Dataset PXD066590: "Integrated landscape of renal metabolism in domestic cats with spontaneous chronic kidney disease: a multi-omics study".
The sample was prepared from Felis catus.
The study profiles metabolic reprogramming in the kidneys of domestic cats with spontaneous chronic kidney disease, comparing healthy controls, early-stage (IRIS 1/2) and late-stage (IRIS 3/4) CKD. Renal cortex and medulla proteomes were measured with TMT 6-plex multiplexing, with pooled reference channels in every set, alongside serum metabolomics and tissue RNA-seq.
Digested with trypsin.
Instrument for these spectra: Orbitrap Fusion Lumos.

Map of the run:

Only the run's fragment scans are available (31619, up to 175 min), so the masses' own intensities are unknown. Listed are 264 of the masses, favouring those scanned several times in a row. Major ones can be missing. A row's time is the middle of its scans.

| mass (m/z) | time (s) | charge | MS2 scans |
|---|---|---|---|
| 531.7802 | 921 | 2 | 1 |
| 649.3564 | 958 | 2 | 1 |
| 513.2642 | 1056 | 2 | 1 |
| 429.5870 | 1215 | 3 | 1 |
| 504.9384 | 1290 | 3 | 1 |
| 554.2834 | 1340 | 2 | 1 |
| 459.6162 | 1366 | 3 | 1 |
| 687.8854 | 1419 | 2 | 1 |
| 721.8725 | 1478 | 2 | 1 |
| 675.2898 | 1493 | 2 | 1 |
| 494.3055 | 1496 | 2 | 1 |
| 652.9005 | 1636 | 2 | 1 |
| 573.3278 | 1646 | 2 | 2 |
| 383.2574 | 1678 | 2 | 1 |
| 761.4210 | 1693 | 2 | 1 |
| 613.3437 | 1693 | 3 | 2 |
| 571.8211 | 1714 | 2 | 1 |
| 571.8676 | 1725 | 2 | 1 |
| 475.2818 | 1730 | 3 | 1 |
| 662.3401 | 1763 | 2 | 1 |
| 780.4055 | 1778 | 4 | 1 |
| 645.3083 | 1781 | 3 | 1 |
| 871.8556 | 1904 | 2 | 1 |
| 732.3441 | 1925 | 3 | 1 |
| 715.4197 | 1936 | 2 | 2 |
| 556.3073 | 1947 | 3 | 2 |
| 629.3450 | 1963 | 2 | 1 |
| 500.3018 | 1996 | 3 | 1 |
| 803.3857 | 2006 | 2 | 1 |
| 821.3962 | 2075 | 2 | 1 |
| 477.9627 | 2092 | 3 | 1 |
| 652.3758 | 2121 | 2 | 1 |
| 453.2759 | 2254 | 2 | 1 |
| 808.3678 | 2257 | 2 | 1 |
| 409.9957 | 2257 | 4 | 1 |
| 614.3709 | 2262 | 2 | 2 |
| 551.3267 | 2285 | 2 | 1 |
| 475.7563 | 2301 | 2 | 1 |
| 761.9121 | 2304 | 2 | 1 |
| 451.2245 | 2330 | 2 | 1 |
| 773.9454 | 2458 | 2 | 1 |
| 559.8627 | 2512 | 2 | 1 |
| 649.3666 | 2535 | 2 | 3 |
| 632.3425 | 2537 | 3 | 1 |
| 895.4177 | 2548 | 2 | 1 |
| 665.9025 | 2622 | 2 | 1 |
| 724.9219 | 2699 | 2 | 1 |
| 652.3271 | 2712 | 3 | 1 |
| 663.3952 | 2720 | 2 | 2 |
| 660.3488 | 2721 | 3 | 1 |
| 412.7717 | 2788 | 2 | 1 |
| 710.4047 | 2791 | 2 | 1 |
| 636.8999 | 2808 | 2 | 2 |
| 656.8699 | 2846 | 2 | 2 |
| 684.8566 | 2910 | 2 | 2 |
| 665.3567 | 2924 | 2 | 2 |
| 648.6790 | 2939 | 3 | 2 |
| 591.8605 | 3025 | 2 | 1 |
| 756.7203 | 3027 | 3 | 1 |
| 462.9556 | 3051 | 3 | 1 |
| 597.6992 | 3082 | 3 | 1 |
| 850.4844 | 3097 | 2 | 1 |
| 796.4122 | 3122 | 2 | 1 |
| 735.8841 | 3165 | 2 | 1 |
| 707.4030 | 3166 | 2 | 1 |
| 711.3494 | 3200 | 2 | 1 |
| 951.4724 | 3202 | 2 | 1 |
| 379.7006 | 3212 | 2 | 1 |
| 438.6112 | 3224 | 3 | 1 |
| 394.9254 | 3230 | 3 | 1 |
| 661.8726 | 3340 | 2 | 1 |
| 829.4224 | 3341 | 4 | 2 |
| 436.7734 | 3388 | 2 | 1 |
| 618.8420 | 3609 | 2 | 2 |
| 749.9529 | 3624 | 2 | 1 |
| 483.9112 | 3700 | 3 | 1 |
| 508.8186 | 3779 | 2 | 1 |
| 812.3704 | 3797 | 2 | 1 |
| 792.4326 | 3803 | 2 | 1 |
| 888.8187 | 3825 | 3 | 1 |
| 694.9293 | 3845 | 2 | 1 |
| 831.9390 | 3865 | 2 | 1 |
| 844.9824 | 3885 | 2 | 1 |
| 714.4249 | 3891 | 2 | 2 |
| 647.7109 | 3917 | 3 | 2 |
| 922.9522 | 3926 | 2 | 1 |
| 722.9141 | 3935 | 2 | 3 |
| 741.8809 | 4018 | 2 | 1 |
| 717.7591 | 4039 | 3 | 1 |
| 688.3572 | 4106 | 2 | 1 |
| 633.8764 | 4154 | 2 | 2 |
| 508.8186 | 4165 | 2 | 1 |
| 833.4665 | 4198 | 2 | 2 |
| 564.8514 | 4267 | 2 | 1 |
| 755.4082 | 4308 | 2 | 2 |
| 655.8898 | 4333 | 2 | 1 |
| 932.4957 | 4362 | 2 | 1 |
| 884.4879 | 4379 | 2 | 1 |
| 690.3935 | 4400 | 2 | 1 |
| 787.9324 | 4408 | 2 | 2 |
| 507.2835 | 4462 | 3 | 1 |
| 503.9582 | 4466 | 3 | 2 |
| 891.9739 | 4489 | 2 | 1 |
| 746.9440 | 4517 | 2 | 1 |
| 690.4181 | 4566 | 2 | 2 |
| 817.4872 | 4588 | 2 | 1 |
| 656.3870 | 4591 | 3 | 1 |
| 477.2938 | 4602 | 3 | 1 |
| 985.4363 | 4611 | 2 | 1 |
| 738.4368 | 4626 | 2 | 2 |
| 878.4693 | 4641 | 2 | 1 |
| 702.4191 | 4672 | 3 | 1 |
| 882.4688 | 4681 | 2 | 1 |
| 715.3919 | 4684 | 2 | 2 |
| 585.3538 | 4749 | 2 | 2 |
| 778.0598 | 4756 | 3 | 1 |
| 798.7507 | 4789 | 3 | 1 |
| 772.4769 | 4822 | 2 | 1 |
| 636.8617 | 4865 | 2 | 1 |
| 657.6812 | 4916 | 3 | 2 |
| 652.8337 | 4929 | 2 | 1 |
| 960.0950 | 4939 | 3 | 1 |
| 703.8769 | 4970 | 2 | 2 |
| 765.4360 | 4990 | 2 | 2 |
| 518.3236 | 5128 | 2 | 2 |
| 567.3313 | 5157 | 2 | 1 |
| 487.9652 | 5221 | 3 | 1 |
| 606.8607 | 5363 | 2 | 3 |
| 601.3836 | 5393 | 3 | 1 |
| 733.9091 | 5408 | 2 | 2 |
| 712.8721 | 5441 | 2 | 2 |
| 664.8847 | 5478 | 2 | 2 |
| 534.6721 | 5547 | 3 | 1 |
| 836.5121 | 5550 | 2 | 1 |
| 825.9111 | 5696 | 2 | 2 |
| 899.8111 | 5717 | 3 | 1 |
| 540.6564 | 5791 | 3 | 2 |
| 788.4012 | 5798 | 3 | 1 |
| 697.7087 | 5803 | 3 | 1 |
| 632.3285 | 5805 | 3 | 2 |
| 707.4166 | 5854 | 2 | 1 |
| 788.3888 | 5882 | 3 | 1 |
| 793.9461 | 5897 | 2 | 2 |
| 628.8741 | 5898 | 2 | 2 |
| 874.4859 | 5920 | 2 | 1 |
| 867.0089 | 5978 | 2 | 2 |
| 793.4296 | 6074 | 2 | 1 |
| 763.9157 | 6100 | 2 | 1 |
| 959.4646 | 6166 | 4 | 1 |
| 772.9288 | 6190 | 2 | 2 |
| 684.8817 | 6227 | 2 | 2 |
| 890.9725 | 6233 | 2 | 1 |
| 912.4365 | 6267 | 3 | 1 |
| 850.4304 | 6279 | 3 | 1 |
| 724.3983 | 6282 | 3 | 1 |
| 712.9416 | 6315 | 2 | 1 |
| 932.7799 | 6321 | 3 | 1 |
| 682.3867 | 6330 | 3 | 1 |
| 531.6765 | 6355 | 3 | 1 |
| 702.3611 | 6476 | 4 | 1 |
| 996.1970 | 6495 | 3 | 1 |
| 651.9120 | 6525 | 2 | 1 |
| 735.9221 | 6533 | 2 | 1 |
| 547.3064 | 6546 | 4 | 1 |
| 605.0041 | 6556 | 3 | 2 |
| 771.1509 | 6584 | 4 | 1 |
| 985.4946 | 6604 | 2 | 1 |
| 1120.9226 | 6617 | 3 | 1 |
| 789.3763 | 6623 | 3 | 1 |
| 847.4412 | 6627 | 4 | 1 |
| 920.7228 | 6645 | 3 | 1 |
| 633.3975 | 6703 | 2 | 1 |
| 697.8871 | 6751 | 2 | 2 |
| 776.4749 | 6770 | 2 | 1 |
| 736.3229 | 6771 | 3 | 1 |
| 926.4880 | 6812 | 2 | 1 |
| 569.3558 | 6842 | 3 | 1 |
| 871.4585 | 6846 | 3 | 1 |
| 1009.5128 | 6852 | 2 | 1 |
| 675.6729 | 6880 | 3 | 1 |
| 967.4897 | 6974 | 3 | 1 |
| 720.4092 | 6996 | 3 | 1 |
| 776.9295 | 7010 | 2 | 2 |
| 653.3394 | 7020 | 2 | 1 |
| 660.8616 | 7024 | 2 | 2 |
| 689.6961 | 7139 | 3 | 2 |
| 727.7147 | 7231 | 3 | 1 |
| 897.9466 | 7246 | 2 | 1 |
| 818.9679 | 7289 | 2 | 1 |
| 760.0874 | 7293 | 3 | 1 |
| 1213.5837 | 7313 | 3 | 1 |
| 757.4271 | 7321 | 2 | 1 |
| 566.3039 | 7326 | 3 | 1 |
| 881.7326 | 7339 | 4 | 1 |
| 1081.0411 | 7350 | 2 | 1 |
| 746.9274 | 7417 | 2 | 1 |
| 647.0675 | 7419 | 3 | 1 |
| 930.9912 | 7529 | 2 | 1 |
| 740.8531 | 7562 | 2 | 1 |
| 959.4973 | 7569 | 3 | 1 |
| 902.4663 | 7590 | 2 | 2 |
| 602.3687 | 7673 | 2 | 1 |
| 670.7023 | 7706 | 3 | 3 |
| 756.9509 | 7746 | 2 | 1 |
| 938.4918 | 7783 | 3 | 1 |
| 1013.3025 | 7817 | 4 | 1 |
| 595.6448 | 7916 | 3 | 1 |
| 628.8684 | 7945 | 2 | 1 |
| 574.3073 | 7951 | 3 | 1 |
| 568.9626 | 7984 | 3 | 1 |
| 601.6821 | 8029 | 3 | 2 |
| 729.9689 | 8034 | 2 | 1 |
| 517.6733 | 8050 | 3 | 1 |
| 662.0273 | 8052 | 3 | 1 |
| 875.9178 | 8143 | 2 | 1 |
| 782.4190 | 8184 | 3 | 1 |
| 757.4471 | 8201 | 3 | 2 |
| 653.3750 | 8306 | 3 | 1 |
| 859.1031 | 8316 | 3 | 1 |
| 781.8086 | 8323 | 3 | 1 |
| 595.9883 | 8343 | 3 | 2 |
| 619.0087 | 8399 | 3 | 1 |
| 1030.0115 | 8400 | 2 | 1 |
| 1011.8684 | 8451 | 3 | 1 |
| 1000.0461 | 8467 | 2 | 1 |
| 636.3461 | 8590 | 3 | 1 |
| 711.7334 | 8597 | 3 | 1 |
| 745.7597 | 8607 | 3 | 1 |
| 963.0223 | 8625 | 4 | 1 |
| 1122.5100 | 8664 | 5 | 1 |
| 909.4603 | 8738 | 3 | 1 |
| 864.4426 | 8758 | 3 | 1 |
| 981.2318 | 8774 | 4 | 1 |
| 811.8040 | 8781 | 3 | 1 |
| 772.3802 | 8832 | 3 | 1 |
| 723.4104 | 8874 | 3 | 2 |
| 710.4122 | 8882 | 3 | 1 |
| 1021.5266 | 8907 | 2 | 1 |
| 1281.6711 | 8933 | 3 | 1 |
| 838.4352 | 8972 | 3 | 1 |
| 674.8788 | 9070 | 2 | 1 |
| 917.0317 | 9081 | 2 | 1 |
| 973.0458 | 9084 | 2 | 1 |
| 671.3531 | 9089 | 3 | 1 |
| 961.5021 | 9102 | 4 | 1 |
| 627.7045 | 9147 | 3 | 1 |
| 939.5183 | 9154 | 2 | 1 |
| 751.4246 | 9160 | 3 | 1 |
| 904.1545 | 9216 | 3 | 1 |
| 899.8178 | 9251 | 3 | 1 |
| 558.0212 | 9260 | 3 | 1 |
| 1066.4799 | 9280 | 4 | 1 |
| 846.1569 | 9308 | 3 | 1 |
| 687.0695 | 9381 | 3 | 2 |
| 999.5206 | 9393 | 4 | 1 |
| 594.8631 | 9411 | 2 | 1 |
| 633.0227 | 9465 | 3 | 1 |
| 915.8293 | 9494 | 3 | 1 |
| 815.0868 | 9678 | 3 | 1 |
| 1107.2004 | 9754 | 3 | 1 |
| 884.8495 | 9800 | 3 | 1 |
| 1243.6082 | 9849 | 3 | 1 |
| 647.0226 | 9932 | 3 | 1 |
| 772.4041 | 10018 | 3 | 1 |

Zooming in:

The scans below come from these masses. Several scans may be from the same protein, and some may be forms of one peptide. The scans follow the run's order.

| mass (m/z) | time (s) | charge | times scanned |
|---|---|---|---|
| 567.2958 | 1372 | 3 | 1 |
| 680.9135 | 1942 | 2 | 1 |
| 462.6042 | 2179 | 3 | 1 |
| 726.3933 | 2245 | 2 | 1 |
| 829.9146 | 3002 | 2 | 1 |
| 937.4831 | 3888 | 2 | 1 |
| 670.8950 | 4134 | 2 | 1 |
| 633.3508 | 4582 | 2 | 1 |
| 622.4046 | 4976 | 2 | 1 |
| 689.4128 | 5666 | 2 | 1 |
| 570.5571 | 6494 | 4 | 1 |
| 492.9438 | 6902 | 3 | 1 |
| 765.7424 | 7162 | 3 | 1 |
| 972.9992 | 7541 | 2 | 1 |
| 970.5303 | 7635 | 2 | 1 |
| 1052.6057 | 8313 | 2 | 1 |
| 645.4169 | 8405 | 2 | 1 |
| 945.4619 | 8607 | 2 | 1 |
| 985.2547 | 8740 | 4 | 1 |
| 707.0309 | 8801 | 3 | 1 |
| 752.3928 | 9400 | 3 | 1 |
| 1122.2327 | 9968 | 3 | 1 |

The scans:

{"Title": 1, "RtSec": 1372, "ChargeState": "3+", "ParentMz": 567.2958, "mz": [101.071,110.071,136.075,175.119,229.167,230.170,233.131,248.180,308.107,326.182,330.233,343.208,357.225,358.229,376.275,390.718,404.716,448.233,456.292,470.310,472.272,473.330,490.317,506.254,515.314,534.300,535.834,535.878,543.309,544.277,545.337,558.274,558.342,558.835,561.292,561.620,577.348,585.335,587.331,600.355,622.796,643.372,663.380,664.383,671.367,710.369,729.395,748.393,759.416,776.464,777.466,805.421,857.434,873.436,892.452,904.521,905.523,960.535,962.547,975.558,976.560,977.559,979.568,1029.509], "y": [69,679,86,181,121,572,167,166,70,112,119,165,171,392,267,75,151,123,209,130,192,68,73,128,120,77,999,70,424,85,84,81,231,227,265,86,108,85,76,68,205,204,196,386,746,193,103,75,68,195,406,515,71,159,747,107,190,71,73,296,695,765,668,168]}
Peptide candidates:
#1 (tmt)-GQGAQHSGYEIPAR [98%]
Peak labels:
y8: 892.45
b5: 671.37
Imm-H: 110.07
cleaved tag: 230.17
y7: 805.42
b4: 543.31
precursor-H2O(3+): 561.29
y4: 456.29
b10(2+): 622.80
a5: 643.37
b3: 472.27
y1: 175.12
y9: 1029.51
y3: 343.21
b6(2+): 404.72
y9-H2O(2+): 506.25
b7(2+): 448.23
a4: 515.31
y3-NH3: 326.18
precursor-NH3(3+): 561.62
Imm-Y: 136.08
y5: 585.34
b9(2+): 558.27
y6: 748.39
Imm-Q: 101.07

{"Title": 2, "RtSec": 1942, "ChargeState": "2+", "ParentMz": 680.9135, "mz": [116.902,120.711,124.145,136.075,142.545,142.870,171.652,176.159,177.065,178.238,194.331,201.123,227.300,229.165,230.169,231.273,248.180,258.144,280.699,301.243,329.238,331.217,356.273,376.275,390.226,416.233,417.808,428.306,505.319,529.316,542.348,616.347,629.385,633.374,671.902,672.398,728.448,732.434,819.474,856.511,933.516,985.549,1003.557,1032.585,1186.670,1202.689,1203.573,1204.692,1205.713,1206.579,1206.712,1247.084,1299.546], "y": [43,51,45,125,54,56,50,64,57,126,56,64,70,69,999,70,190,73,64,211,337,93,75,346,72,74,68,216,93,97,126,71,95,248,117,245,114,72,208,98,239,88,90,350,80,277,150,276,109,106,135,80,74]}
Peptide candidates:
#1 (tmt)-VVNSVQEK(tmt) [99%]
Peak labels:
cleaved tag: 230.17
y7: 1032.59
y1: 376.28
b1: 329.24
y3: 633.37
precursor-NH3(2+): 672.40
y6: 933.52
b2: 428.31
a1: 301.24
y5: 819.47
b3: 542.35
precursor-H2O(2+): 671.90
b5: 728.45
b6: 856.51
b4: 629.39
y2: 505.32
b7: 985.55
y3-NH3: 616.35

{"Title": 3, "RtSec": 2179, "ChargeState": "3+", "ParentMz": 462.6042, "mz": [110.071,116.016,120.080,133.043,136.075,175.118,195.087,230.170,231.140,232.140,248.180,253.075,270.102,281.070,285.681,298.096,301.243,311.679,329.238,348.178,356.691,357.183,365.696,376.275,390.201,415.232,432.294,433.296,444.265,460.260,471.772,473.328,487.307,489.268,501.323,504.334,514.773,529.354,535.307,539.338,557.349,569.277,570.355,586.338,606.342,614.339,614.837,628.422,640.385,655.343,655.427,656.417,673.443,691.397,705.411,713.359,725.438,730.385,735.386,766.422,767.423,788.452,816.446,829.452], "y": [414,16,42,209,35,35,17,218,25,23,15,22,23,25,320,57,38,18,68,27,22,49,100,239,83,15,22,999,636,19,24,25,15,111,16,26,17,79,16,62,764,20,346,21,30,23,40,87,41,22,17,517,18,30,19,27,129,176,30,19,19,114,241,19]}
Peptide candidates:
#1 (tmt)-VDLVC(cam)HGK(tmt) [99%]
Peak labels:
y2: 433.30
b3: 557.35
b2: 444.27
b4: 656.42
Imm-H: 110.07
y3: 570.36
y3(2+): 285.68
b5: 816.45
y1: 376.28
cleaved tag: 230.17
Imm-C(cam): 133.04
y4: 730.39
a5: 788.45
y4(2+): 365.70
a4: 628.42
a3: 529.35
b1: 329.24
b3-H2O: 539.34
int. C(cam)H: 298.10
y4-NH3(2+): 357.18
a1: 301.24
y4-NH3: 713.36
y6(2+): 471.77
int. C(cam)H-CO: 270.10
y5: 829.45
int. HG: 195.09
y5(2+): 415.23

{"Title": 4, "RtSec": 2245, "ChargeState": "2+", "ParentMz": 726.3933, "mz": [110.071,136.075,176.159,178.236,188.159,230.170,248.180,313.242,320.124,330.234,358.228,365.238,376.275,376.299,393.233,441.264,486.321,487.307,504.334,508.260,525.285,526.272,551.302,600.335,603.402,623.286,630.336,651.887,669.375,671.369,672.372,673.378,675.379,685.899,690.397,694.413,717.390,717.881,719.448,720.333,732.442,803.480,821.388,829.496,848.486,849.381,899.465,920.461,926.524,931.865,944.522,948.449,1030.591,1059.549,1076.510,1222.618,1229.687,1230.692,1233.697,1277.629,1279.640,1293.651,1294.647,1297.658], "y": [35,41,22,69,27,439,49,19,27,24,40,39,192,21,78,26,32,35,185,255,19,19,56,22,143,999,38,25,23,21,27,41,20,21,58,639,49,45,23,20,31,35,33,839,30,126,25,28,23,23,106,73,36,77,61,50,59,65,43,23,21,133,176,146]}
Peptide candidates:
#1 (tmt)-YDDPEVQK(tmt) [99%]
Peak labels:
b3: 623.29
y5: 829.50
cleaved tag: 230.17
b2: 508.26
y1: 376.28
y2: 504.33
y3: 603.40
b5: 849.38
y6: 944.52
b1: 393.23
y7: 1059.55
b6: 948.45
b7: 1076.51
precursor-H2O(2+): 717.39
precursor-NH3(2+): 717.88
Imm-Y: 136.08
a1: 365.24
y2-NH3: 487.31
a5: 821.39
y2-H2O: 486.32
y4: 732.44
a6: 920.46
b4: 720.33

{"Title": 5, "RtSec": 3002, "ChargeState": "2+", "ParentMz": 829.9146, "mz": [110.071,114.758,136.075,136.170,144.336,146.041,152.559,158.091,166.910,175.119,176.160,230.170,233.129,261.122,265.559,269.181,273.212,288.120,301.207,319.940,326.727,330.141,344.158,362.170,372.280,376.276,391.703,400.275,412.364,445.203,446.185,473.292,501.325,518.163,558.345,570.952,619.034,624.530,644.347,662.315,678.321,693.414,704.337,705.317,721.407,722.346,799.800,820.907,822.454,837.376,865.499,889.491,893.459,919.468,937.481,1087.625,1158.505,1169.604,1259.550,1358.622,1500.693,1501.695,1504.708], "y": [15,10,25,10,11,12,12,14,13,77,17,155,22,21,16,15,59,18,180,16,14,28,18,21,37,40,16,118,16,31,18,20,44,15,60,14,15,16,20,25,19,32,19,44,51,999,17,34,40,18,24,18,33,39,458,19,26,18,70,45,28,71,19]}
Peptide candidates:
#1 (tmt)-AVTGYTDPYTGER [99%]
Peak labels:
y6: 722.35
b7: 937.48
b1: 301.21
cleaved tag: 230.17
b2: 400.28
y1: 175.12
y11: 1259.55
b4: 558.35
a1: 273.21
b5: 721.41
y12: 1358.62
y6-NH3: 705.32
b3: 501.33
b6: 822.45
b7-H2O: 919.47
a2: 372.28
precursor-H2O(2+): 820.91
a5: 693.41
y4-NH3: 445.20
y10: 1158.51
Imm-Y: 136.08
int. PY-CO: 233.13
int. PYT: 362.17
int. PY: 261.12
y6-H2O: 704.34
y7: 837.38
y3-NH3: 344.16
int. TGE: 288.12
y1-NH3: 158.09

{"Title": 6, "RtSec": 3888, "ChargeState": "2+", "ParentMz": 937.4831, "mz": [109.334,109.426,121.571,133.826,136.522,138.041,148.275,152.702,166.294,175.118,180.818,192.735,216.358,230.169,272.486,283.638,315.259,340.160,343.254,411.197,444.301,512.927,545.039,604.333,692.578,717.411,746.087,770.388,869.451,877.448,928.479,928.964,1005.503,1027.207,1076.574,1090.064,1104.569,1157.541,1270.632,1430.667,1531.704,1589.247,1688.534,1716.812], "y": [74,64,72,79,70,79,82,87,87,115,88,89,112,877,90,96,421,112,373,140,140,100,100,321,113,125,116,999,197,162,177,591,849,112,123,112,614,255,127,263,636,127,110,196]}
Peptide candidates:
#1 (tmt)-ITC(cam)LC(cam)QVPQNAANR [99%]
Peak labels:
y7: 770.39
cleaved tag: 230.17
b6: 1005.50
y13: 1531.70
b7: 1104.57
precursor-NH3(2+): 928.96
a1: 315.26
b1: 343.25
b3: 604.33
y12: 1430.67
y10: 1157.54
y8: 869.45
precursor-H2O(2+): 928.48
b5: 877.45
int. PQNA: 411.20
b2: 444.30
y11: 1270.63
b4: 717.41
a7: 1076.57
y1: 175.12
int. PQN: 340.16

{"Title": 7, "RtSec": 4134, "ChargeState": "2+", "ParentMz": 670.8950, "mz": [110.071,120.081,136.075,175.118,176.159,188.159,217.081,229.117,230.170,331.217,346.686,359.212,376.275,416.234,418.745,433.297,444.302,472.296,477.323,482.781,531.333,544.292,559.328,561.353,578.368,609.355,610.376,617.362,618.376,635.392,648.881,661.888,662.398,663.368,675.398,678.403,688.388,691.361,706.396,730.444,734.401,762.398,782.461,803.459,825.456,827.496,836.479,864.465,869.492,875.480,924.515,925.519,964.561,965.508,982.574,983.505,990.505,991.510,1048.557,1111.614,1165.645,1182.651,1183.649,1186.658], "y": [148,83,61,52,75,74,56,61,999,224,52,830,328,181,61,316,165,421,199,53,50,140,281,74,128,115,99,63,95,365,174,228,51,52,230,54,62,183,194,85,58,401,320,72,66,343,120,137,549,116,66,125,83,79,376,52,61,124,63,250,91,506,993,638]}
Peptide candidates:
#1 (tmt)-EISFGTTK(tmt) [99%]
Peak labels:
cleaved tag: 230.17
b1: 359.21
y6: 869.49
b2: 472.30
y7: 982.57
y4: 635.39
y1: 376.28
y5: 782.46
b3: 559.33
precursor-H2O(2+): 661.89
a1: 331.22
y2: 477.32
b4: 706.40
a2: 444.30
b6: 864.47
y3: 578.37
Imm-F: 120.08
y7-H2O: 964.56
b7: 965.51
b4-H2O: 688.39
a4: 678.40
y7-H2O(2+): 482.78
a3: 531.33

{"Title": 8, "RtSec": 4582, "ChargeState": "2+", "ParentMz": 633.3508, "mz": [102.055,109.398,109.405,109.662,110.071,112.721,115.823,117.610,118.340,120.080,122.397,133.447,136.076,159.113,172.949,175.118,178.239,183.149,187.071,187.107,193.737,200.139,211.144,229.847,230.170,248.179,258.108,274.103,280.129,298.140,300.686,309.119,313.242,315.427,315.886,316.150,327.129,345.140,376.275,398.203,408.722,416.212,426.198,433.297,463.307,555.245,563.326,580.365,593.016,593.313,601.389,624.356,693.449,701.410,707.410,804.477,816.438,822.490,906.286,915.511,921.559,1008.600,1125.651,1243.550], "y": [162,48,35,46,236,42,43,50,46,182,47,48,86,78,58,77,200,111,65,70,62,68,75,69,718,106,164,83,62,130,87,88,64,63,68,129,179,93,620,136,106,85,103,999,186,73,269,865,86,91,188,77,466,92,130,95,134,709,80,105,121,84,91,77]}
Peptide candidates: unidentified

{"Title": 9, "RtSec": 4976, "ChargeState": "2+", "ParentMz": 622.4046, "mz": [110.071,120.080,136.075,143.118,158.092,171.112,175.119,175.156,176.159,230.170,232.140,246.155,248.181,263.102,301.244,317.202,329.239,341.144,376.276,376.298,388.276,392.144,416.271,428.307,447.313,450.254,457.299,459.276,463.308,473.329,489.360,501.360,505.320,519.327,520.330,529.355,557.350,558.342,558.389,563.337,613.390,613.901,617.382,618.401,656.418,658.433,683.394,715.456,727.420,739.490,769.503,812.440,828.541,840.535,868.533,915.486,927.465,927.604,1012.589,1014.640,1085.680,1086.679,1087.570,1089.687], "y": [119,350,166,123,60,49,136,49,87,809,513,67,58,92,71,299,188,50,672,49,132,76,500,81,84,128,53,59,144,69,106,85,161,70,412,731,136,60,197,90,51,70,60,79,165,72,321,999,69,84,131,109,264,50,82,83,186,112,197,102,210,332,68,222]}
Peptide candidates:
#1 (tmt)-SVLPIEK(tmt) [99%]
Peak labels:
y4: 715.46
cleaved tag: 230.17
b3: 529.36
y1: 376.28
b2: 416.27
b1: 317.20
y5: 828.54
y2: 505.32
a2: 388.28
y6: 927.60
a3: 501.36
b5: 739.49
b6: 868.53
y3: 618.40
Apparently also in the isolation window: (tmt)-VVEVLAGDGR (2+, m/z 622.36): y1 175.12, y2 232.14, b2 428.31, b3 557.35, b4 656.42, b5 769.50, b6 840.54, y9 915.49, b8 1012.59

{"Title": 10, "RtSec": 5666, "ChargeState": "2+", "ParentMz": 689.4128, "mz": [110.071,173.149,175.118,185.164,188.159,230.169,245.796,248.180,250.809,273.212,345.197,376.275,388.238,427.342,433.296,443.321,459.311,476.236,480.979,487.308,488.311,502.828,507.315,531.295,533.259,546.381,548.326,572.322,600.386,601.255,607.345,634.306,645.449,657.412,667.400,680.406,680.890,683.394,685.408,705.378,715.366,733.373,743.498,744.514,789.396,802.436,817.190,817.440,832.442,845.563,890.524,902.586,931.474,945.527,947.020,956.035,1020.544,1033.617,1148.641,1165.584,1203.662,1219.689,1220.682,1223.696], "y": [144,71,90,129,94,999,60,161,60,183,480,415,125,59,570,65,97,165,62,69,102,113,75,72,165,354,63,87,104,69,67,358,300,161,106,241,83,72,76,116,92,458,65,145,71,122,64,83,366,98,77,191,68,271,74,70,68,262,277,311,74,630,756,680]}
Peptide candidates:
#1 (tmt)-DMGTVVLGK(tmt) [99%]
Peak labels:
cleaved tag: 230.17
y2: 433.30
b1: 345.20
b5: 733.37
y1: 376.28
b6: 832.44
b4: 634.31
y3: 546.38
y4: 645.45
b7: 945.53
y8: 1033.62
precursor-H2O(2+): 680.41
y7: 902.59
b3: 533.26
b2: 476.24
y5: 744.51
a5: 705.38
y6: 845.56
b5-H2O: 715.37

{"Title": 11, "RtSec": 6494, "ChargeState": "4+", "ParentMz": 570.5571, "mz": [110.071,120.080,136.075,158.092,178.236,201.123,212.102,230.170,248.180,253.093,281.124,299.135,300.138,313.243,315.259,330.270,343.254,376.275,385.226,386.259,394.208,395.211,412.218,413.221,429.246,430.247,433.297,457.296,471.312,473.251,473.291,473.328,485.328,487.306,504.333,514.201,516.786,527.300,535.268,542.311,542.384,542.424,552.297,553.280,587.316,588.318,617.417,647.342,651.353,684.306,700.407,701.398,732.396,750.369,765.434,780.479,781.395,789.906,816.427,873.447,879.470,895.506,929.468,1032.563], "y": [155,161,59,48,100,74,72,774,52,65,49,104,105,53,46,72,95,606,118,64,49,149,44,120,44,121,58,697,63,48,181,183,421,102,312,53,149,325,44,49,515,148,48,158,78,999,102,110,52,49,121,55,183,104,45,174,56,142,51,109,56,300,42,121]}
Peptide candidates:
#1 K(tmt)DDLDGINFHDYLQK(tmt) [98%]
Peak labels:
b3: 588.32
cleaved tag: 230.17
y1: 376.28
y2: 504.33
y5: 895.51
y10(2+): 732.40
b2: 473.29
y4: 780.48
Imm-F: 120.08
Imm-H: 110.07
y6(2+): 516.79
y11(2+): 789.91
y6: 1032.56
y8(2+): 647.34
b6: 873.45
b11(2+): 750.37
y3: 617.42
y2-NH3: 487.31
a1: 330.27
int. HD: 253.09
Imm-Y: 136.08
y11-NH3(2+): 781.40
b4: 701.40
int. NFHD: 514.20
b5: 816.43

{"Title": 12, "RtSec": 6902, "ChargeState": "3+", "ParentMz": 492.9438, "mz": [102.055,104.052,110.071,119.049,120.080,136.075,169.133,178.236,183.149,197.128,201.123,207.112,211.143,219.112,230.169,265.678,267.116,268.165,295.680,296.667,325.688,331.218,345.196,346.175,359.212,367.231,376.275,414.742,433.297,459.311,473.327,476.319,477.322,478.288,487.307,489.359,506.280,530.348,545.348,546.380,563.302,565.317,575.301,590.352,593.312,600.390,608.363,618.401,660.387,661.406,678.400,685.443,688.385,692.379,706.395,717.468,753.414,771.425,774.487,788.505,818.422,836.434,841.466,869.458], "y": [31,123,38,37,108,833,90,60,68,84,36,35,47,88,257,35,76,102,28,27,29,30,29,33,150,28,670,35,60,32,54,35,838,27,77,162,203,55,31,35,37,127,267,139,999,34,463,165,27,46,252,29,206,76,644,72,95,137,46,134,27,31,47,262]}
Peptide candidates:
#1 (tmt)-EFSIYMTK(tmt) [99%]
Peak labels:
b3: 593.31
y2: 477.32
Imm-Y: 136.08
y1: 376.28
b4: 706.40
y3: 608.36
b3-H2O: 575.30
b5: 869.46
cleaved tag: 230.17
a4: 678.40
b4-H2O: 688.39
b2: 506.28
b1: 359.21
y3-H2O: 590.35
y4: 771.43
a3: 565.32
Imm-M: 104.05
Imm-F: 120.08
y4-H2O: 753.41
a5: 841.47
int. SI: 201.12
y2-H2O: 459.31
Imm-E: 102.06
a1: 331.22
y3-H2O(2+): 295.68
a2: 478.29

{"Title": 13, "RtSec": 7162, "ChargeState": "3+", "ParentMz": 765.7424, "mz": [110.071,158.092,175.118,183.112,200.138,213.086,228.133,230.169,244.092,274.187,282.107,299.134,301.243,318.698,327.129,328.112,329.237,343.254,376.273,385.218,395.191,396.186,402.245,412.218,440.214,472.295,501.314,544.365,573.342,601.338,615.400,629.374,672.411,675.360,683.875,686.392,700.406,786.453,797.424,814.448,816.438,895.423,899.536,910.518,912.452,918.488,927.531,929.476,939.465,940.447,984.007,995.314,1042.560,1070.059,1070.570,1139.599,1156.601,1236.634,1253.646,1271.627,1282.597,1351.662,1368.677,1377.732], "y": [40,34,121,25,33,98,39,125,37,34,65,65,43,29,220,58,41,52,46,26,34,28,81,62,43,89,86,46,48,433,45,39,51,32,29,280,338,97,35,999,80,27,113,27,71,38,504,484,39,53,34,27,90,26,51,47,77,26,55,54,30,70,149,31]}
Peptide candidates:
#1 (tmt)-IEEVNLPDNINEGQVQVR [99%]
Peak labels:
b5: 814.45
b6: 927.53
y8: 929.48
b3: 601.34
b4: 700.41
y6: 686.39
int. PDN: 327.13
y12: 1368.68
cleaved tag: 230.17
y1: 175.12
a6: 899.54
int. PD: 213.09
a5: 786.45
y9: 1042.56
b2: 472.30
y4: 501.31
y3: 402.25
y10: 1156.60
y12-NH3: 1351.66
b9: 1253.65
y11: 1271.63
b1: 343.25
a4: 672.41
a3: 573.34
int. NLPD: 440.21
int. NL: 228.13
y5: 629.37
int. NE: 244.09
b5-NH3: 797.42
y2: 274.19
y1-NH3: 158.09
int. NL-CO: 200.14
y3-NH3: 385.22
b9-NH3: 1236.63

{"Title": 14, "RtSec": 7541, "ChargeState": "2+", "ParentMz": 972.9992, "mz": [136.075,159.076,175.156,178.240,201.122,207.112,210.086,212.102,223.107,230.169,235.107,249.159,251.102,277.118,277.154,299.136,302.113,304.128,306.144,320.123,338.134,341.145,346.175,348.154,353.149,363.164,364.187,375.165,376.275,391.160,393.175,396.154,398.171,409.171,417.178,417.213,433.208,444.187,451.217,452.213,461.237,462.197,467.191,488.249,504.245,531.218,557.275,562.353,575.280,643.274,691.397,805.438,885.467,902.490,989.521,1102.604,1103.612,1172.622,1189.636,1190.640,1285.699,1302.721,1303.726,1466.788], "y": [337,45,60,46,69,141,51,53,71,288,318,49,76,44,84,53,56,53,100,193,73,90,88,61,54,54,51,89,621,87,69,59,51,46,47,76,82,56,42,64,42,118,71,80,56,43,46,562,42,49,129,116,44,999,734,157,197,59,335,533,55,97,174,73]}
Peptide candidates:
#1 YAASSYLSLSPNEWK(tmt) [99%]
Peak labels:
y5: 902.49
y6: 989.52
y1: 376.28
y2: 562.35
Imm-Y: 136.08
y8: 1189.64
b2: 235.11
cleaved tag: 230.17
y7 iso1: 1103.61
int. SSY-H2O: 320.12
y7: 1102.60
a2: 207.11
y3: 691.40
b5-H2O: 462.20
y4: 805.44
b3: 306.14
y9: 1302.72
int. PNE: 341.15
b4-H2O: 375.17
int. SYL-H2O: 346.18
int. YL: 277.15
int. SY: 251.10
int. SSY: 338.13
int. SY-CO: 223.11
int. LS: 201.12
b4: 393.18
y9-NH3: 1285.70
int. SPN: 299.14
int. PN: 212.10
int. SYL: 364.19
int. YL-CO: 249.16
b6: 643.27
int. ASSY: 409.17
int. AS: 159.08
y5-NH3: 885.47
int. SSYL: 451.22

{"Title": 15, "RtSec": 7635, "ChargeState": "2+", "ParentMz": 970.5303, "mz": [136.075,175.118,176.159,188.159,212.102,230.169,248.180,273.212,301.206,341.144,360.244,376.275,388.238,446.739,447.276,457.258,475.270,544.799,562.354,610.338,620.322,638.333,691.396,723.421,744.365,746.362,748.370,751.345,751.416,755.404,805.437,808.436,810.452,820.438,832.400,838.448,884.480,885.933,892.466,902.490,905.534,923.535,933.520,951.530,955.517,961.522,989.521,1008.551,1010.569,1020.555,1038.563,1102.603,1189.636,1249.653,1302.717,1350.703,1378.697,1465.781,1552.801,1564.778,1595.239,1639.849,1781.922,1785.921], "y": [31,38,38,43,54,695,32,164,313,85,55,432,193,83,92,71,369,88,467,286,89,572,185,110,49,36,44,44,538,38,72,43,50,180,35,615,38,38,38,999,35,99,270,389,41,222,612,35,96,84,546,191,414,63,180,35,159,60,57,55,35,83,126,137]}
Against scan 14, the neutral mass is about 4.94 Da lighter. The peaks in common include that scan's y2, y3, y4, y5, y6, y7, y8 and y9. Moved by the same mass: scan 14's b3 to 301.21 (b1 here), b4 to 388.24 (b2 here), b6 to 638.33 (b4 here).
Peptide candidates:
#1 (tmt)-ASSYLSLSPNEWK(tmt) [99%]
Peak labels:
y5: 902.49
cleaved tag: 230.17
b6: 838.45
y6: 989.52
b4: 638.33
b8: 1038.56
b5: 751.42
y2: 562.35
y1: 376.28
y8: 1189.64
b7: 951.53
b3: 475.27
b1: 301.21
a4: 610.34
b7-H2O: 933.52
precursor-H2O(2+): 961.52
b2: 388.24
y7: 1102.60
y3: 691.40
y9: 1302.72
a1: 273.21
b11: 1378.70
a5: 723.42
a7: 923.54
a8: 1010.57
a3: 447.28
b4-H2O: 620.32
int. PNE: 341.14
b8-H2O: 1020.56
y12: 1639.85
y4: 805.44
b3-H2O: 457.26
b10: 1249.65
y10: 1465.78
b12: 1564.78
a2: 360.24
int. PN: 212.10
a6: 810.45
y5-H2O: 884.48
a11: 1350.70
Imm-Y: 136.08

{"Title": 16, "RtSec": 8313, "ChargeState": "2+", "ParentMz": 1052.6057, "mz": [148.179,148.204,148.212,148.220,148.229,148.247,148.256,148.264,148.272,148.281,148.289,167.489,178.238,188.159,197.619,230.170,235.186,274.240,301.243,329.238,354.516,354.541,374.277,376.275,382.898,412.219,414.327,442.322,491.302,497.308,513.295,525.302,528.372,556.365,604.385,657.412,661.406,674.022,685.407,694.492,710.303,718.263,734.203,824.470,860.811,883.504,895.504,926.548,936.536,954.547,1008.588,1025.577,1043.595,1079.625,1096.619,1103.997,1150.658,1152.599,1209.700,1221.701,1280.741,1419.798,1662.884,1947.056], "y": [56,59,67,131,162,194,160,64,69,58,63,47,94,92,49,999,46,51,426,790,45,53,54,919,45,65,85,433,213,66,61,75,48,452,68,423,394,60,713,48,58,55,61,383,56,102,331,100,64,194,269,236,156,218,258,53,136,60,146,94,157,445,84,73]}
Peptide candidates:
#1 (tmt)-VINEPTAAALAYGLDK(tmt) [99%]
Peak labels:
cleaved tag: 230.17
y1: 376.28
b1: 329.24
b4: 685.41
b3: 556.37
y12: 1419.80
b2: 442.32
a1: 301.24
a4: 657.41
y4: 661.41
y5: 824.47
y6: 895.50
y7: 1008.59
b9: 1096.62
b8: 1025.58
y8: 1079.63
y2: 491.30
b7: 954.55
b11: 1280.74
precursor-H2O(2+): 1043.60
b10: 1209.70
y9: 1150.66
b6: 883.50
a7: 926.55
y10: 1221.70
a2: 414.33
y14: 1662.88
int. PTAAAL: 525.30
y3: 604.39
int. PTAAA: 412.22
b7-H2O: 936.54
a3: 528.37

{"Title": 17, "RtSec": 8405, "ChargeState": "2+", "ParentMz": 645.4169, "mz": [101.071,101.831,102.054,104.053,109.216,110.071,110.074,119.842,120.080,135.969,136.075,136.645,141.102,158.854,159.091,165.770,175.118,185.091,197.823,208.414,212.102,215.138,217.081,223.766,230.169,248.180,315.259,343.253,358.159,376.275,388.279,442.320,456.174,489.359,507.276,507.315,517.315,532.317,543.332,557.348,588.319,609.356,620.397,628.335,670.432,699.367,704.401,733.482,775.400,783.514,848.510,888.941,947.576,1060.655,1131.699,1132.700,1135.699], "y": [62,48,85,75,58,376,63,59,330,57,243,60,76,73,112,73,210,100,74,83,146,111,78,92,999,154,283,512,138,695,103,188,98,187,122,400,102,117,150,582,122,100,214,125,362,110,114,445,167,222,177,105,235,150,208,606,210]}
Peptide candidates:
#1 (tmt)-IVDLIMK(tmt) [99%]
Peak labels:
cleaved tag: 230.17
y1: 376.28
b3: 557.35
b1: 343.25
y4: 733.48
y2: 507.32
b4: 670.43
a1: 315.26
y6: 947.58
b5: 783.51
y3: 620.40
b2: 442.32
y5: 848.51
Imm-M: 104.05

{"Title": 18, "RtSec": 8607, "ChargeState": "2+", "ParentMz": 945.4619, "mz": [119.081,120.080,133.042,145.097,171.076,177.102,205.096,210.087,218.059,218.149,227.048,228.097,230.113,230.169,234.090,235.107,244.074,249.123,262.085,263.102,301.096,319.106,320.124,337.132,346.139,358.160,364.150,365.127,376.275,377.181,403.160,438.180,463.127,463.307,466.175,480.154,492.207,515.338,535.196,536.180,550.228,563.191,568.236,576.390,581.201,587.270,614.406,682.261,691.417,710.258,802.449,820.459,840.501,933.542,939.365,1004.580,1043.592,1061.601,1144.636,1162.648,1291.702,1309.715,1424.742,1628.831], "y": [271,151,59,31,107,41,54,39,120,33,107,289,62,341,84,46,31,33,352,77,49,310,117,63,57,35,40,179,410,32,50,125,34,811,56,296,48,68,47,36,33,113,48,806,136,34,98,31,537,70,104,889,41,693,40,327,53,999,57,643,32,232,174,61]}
Peptide candidates:
#1 TC(cam)GFDFTGAIEDISK(tmt) [99%]
Peak labels:
y8: 1061.60
y5: 820.46
y2: 463.31
y3: 576.39
y6: 933.54
y9: 1162.65
y4: 691.42
y1: 376.28
b2: 262.09
cleaved tag: 230.17
y7: 1004.58
b3: 319.11
int. C(cam)GFD: 480.15
y10: 1309.72
int. C(cam)GF: 365.13
y11: 1424.74
Imm-F: 120.08
b5: 581.20
a4: 438.18
int. C(cam)G: 218.06
int. GFD: 320.12
b5-H2O: 563.19
y5-H2O: 802.45
a2: 234.09
int. FD: 263.10
b6-H2O: 710.26
int. TGA: 230.11
y13: 1628.83
Imm-C(cam): 133.04
int. DFT-H2O: 346.14
y9-H2O: 1144.64
b4: 466.18
int. GF: 205.10
y8-H2O: 1043.59
b3-H2O: 301.10
int. FD-CO: 235.11
int. GF-CO: 177.10
b9-H2O: 939.37
int. DFT: 364.15
int. IED: 358.16
int. FT: 249.12
int. FTGA: 377.18
y10-H2O: 1291.70
b2-H2O: 244.07

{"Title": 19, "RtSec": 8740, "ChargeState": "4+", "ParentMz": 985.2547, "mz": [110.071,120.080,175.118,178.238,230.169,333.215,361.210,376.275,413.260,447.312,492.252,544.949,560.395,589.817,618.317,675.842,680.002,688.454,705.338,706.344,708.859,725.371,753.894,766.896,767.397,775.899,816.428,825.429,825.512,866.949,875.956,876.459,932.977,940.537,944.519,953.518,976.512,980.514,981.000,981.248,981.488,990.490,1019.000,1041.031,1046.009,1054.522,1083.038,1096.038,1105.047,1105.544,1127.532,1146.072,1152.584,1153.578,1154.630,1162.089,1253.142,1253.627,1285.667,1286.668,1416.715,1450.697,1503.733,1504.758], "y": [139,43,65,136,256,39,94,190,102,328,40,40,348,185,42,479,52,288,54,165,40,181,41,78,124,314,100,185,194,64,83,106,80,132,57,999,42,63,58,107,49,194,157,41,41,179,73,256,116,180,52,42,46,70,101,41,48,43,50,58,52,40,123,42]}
Peptide candidates:
#1 (tmt)-MMVDK(tmt)DGDVTVTNDGATILSMMDVDHQIAK(tmt) [99%]
Peak labels:
b8(2+): 675.84
y3: 560.40
y2: 447.31
b10(2+): 775.90
y4: 688.45
cleaved tag: 230.17
b17-H2O(2+): 1096.04
y5: 825.51
b14(2+): 990.49
y1: 376.28
b11(2+): 825.43
b6(2+): 589.82
b9(2+): 725.37
b17(2+) iso1: 1105.54
b16(2+): 1054.52
b4: 706.34
b15(2+): 1019.00
Imm-H: 110.07
y6: 940.54
b10-H2O(2+) iso1: 767.40
y11: 1503.73
b17(2+): 1105.05
precursor-NH3(4+) iso1: 981.25
b12(2+) iso1: 876.46
y5(2+): 413.26
y8: 1154.63
b11-H2O(2+): 816.43
b1: 361.21
b12(2+): 875.96
b13(2+): 932.98
b10-H2O(2+): 766.90
b12-H2O(2+): 866.95
y9 iso1: 1286.67
precursor-NH3(4+): 981.00
y10: 1416.72
y9: 1285.67
b14-H2O(2+): 981.49
b18-H2O(2+): 1152.58
b16-NH3(2+): 1046.01
b2: 492.25
y10(2+): 708.86
a1: 333.22

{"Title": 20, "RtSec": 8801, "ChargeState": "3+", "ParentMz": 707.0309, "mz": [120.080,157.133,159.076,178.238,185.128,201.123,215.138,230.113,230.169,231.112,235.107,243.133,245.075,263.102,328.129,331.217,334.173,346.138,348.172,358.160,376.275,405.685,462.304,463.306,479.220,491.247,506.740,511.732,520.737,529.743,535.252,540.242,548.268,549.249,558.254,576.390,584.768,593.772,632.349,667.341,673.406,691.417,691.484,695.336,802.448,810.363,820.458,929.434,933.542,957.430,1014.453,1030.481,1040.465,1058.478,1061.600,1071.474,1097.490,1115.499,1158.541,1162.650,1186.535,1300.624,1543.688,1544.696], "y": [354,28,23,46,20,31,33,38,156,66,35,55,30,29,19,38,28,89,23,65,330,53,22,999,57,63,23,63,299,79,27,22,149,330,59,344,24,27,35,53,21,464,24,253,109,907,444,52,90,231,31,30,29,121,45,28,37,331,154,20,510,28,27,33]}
Compared with scan 18, the neutral mass is about 229.16 Da heavier. Shared peaks include that scan's y1, y2, y3, y4, y5, y6, y8 and y9. Moved by the same mass: scan 18's b2 to 491.25, b3 to 548.27, b4 to 695.34, b5 to 810.36.
Peptide candidates:
#1 (tmt)-TC(cam)GFDFTGAIEDISK(tmt) [99%]
Peak labels:
y2: 463.31
b5: 810.36
b9: 1186.54
y4: 691.42
y5: 820.46
Imm-F: 120.08
y3: 576.39
b8: 1115.50
y1: 376.28
b4: 695.34
b6: 957.43
cleaved tag: 230.17
a9: 1158.54
b3: 548.27
b7: 1058.48
y5-H2O: 802.45
y6: 933.54
int. IED: 358.16
b2: 491.25
int. IE: 243.13
a4: 667.34
a6: 929.43
y8: 1061.60
b1: 331.22
int. TGA: 230.11
b8-H2O: 1097.49
int. FD-CO: 235.11
b12 iso1: 1544.70
int. IE-CO: 215.14
int. IS: 201.12
a7: 1030.48
int. ED: 245.08
int. FD: 263.10
b7-H2O: 1040.47
int. AI-CO: 157.13
b12: 1543.69
int. TG: 159.08
y4-H2O: 673.41
int. AI: 185.13
y9: 1162.65

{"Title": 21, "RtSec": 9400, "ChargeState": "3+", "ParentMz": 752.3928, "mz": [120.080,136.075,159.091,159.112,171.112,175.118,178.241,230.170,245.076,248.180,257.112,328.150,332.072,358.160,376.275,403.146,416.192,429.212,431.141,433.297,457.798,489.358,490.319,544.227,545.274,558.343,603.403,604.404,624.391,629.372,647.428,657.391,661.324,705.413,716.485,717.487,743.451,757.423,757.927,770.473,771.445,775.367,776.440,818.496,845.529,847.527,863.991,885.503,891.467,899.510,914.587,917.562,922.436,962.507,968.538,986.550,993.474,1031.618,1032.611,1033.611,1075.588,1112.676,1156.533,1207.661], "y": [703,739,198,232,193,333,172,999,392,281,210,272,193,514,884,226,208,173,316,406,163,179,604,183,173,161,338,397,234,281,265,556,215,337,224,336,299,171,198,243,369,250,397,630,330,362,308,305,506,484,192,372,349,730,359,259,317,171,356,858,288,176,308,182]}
Peptide candidates:
#1 (tmt)-QWLIDTLYAFNSGNVER [99%]
Peak labels:
cleaved tag: 230.17
Imm-Y: 136.08
Imm-F: 120.08
b3: 657.39
b6-H2O: 968.54
y8: 922.44
y1: 175.12
y9: 993.47
y10: 1156.53
b5: 885.50
b6: 986.55
y7: 775.37
b4: 770.47
y6: 661.32
Imm-W: 159.09

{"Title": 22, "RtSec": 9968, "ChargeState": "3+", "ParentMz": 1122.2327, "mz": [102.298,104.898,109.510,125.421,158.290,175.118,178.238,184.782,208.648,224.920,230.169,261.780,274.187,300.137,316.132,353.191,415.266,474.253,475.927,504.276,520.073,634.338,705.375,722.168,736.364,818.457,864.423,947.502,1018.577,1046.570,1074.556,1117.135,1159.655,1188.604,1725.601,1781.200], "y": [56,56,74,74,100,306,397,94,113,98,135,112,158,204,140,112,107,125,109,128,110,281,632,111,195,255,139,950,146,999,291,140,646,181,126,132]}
Peptide candidates:
#1 (tmt)-AFADALEVIPM(ox)ALAENSGMNPIQTMTEVR [50%]
#2 (tmt)-AFADALEVIPMALAENSGM(ox)NPIQTMTEVR [35%]
Peak labels (top candidate):
b8: 1046.57
b7: 947.50
b9: 1159.66
b5: 705.38
y1: 175.12
y9: 1074.56
b4: 634.34
b6: 818.46
y6: 736.36
y10: 1188.60
y2: 274.19
a8: 1018.58
int. PM(ox)A: 316.13
y7: 864.42
cleaved tag: 230.17
y4: 504.28

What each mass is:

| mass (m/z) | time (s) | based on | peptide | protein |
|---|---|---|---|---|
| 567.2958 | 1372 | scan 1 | (tmt)-GQGAQHSGYEIPAR | KLC4 |
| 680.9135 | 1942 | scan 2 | (tmt)-VVNSVQEK(tmt) | PHYKPL |
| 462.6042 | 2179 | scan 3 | (tmt)-VDLVC(cam)HGK(tmt) | PCYT2 |
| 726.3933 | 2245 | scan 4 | (tmt)-YDDPEVQK(tmt) | HSPA9 |
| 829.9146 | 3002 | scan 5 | (tmt)-AVTGYTDPYTGER | EPPK1 |
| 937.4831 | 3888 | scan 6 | (tmt)-ITC(cam)LC(cam)QVPQNAANR | AARS1 |
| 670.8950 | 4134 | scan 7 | (tmt)-EISFGTTK(tmt) | CCT5 |
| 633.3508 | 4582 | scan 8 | unassigned | - |
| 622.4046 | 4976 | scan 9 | (tmt)-SVLPIEK(tmt) | MRPL50 |
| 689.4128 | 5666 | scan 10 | (tmt)-DMGTVVLGK(tmt) | GSPT1 |
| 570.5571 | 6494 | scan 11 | K(tmt)DDLDGINFHDYLQK(tmt) | AIG1-type G domain-containing protein (A0ABI8AAE0) |
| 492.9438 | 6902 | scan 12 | (tmt)-EFSIYMTK(tmt) | GOT2 |
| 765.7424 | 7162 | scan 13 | (tmt)-IEEVNLPDNINEGQVQVR | PTGR2 |
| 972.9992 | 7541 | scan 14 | YAASSYLSLSPNEWK(tmt) | Ig-like domain-containing protein (A0ABI7XRN6) |
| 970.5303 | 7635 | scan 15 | (tmt)-ASSYLSLSPNEWK(tmt) | Ig-like domain-containing protein (A0ABI7XRN6) |
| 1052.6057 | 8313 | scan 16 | (tmt)-VINEPTAAALAYGLDK(tmt) | HSPA9 |
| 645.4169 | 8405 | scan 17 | (tmt)-IVDLIMK(tmt) | AIG1-type G domain-containing protein (A0ABI8AAE0) |
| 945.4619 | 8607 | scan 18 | TC(cam)GFDFTGAIEDISK(tmt) | GOT2 |
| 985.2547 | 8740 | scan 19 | (tmt)-MMVDK(tmt)DGDVTVTNDGATILSMMDVDHQIAK(tmt) | CCT5 |
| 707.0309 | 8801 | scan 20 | (tmt)-TC(cam)GFDFTGAIEDISK(tmt) | GOT2 |
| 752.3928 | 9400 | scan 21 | (tmt)-QWLIDTLYAFNSGNVER | PSMD13 |
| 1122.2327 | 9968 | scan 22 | (tmt)-AFADALEVIPM(ox)ALAENSGMNPIQTMTEVR (site uncertain) | CCT5 |

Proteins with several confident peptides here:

- Scans 4 and 16: 2 peptides of Stress-70 protein, mitochondrial (HSPA9, A0ABI7Z9Y6). These scans cover residues 128-135 and 219-234 of its 679 residues.
- Scans 7, 19 and 22: 3 peptides of T-complex protein 1 subunit epsilon (CCT5, A0ABI7YZ56). These scans cover residues 60-89, 361-368 and 450-478 of its 541 residues.
- Scans 11 and 17: 2 peptides of AIG1-type G domain-containing protein (A0ABI8AAE0). These scans cover residues 276-290 and 425-431 of its 447 residues.
- Scans 12, 18 and 20: 2 peptides of Aspartate aminotransferase (GOT2, A0ABI7W0V2). These scans cover residues 143-157 and 354-361 of its 387 residues.
- Scans 14 and 15: 2 peptides of Ig-like domain-containing protein (A0ABI7XRN6). These scans cover residues 66-80 of its 106 residues.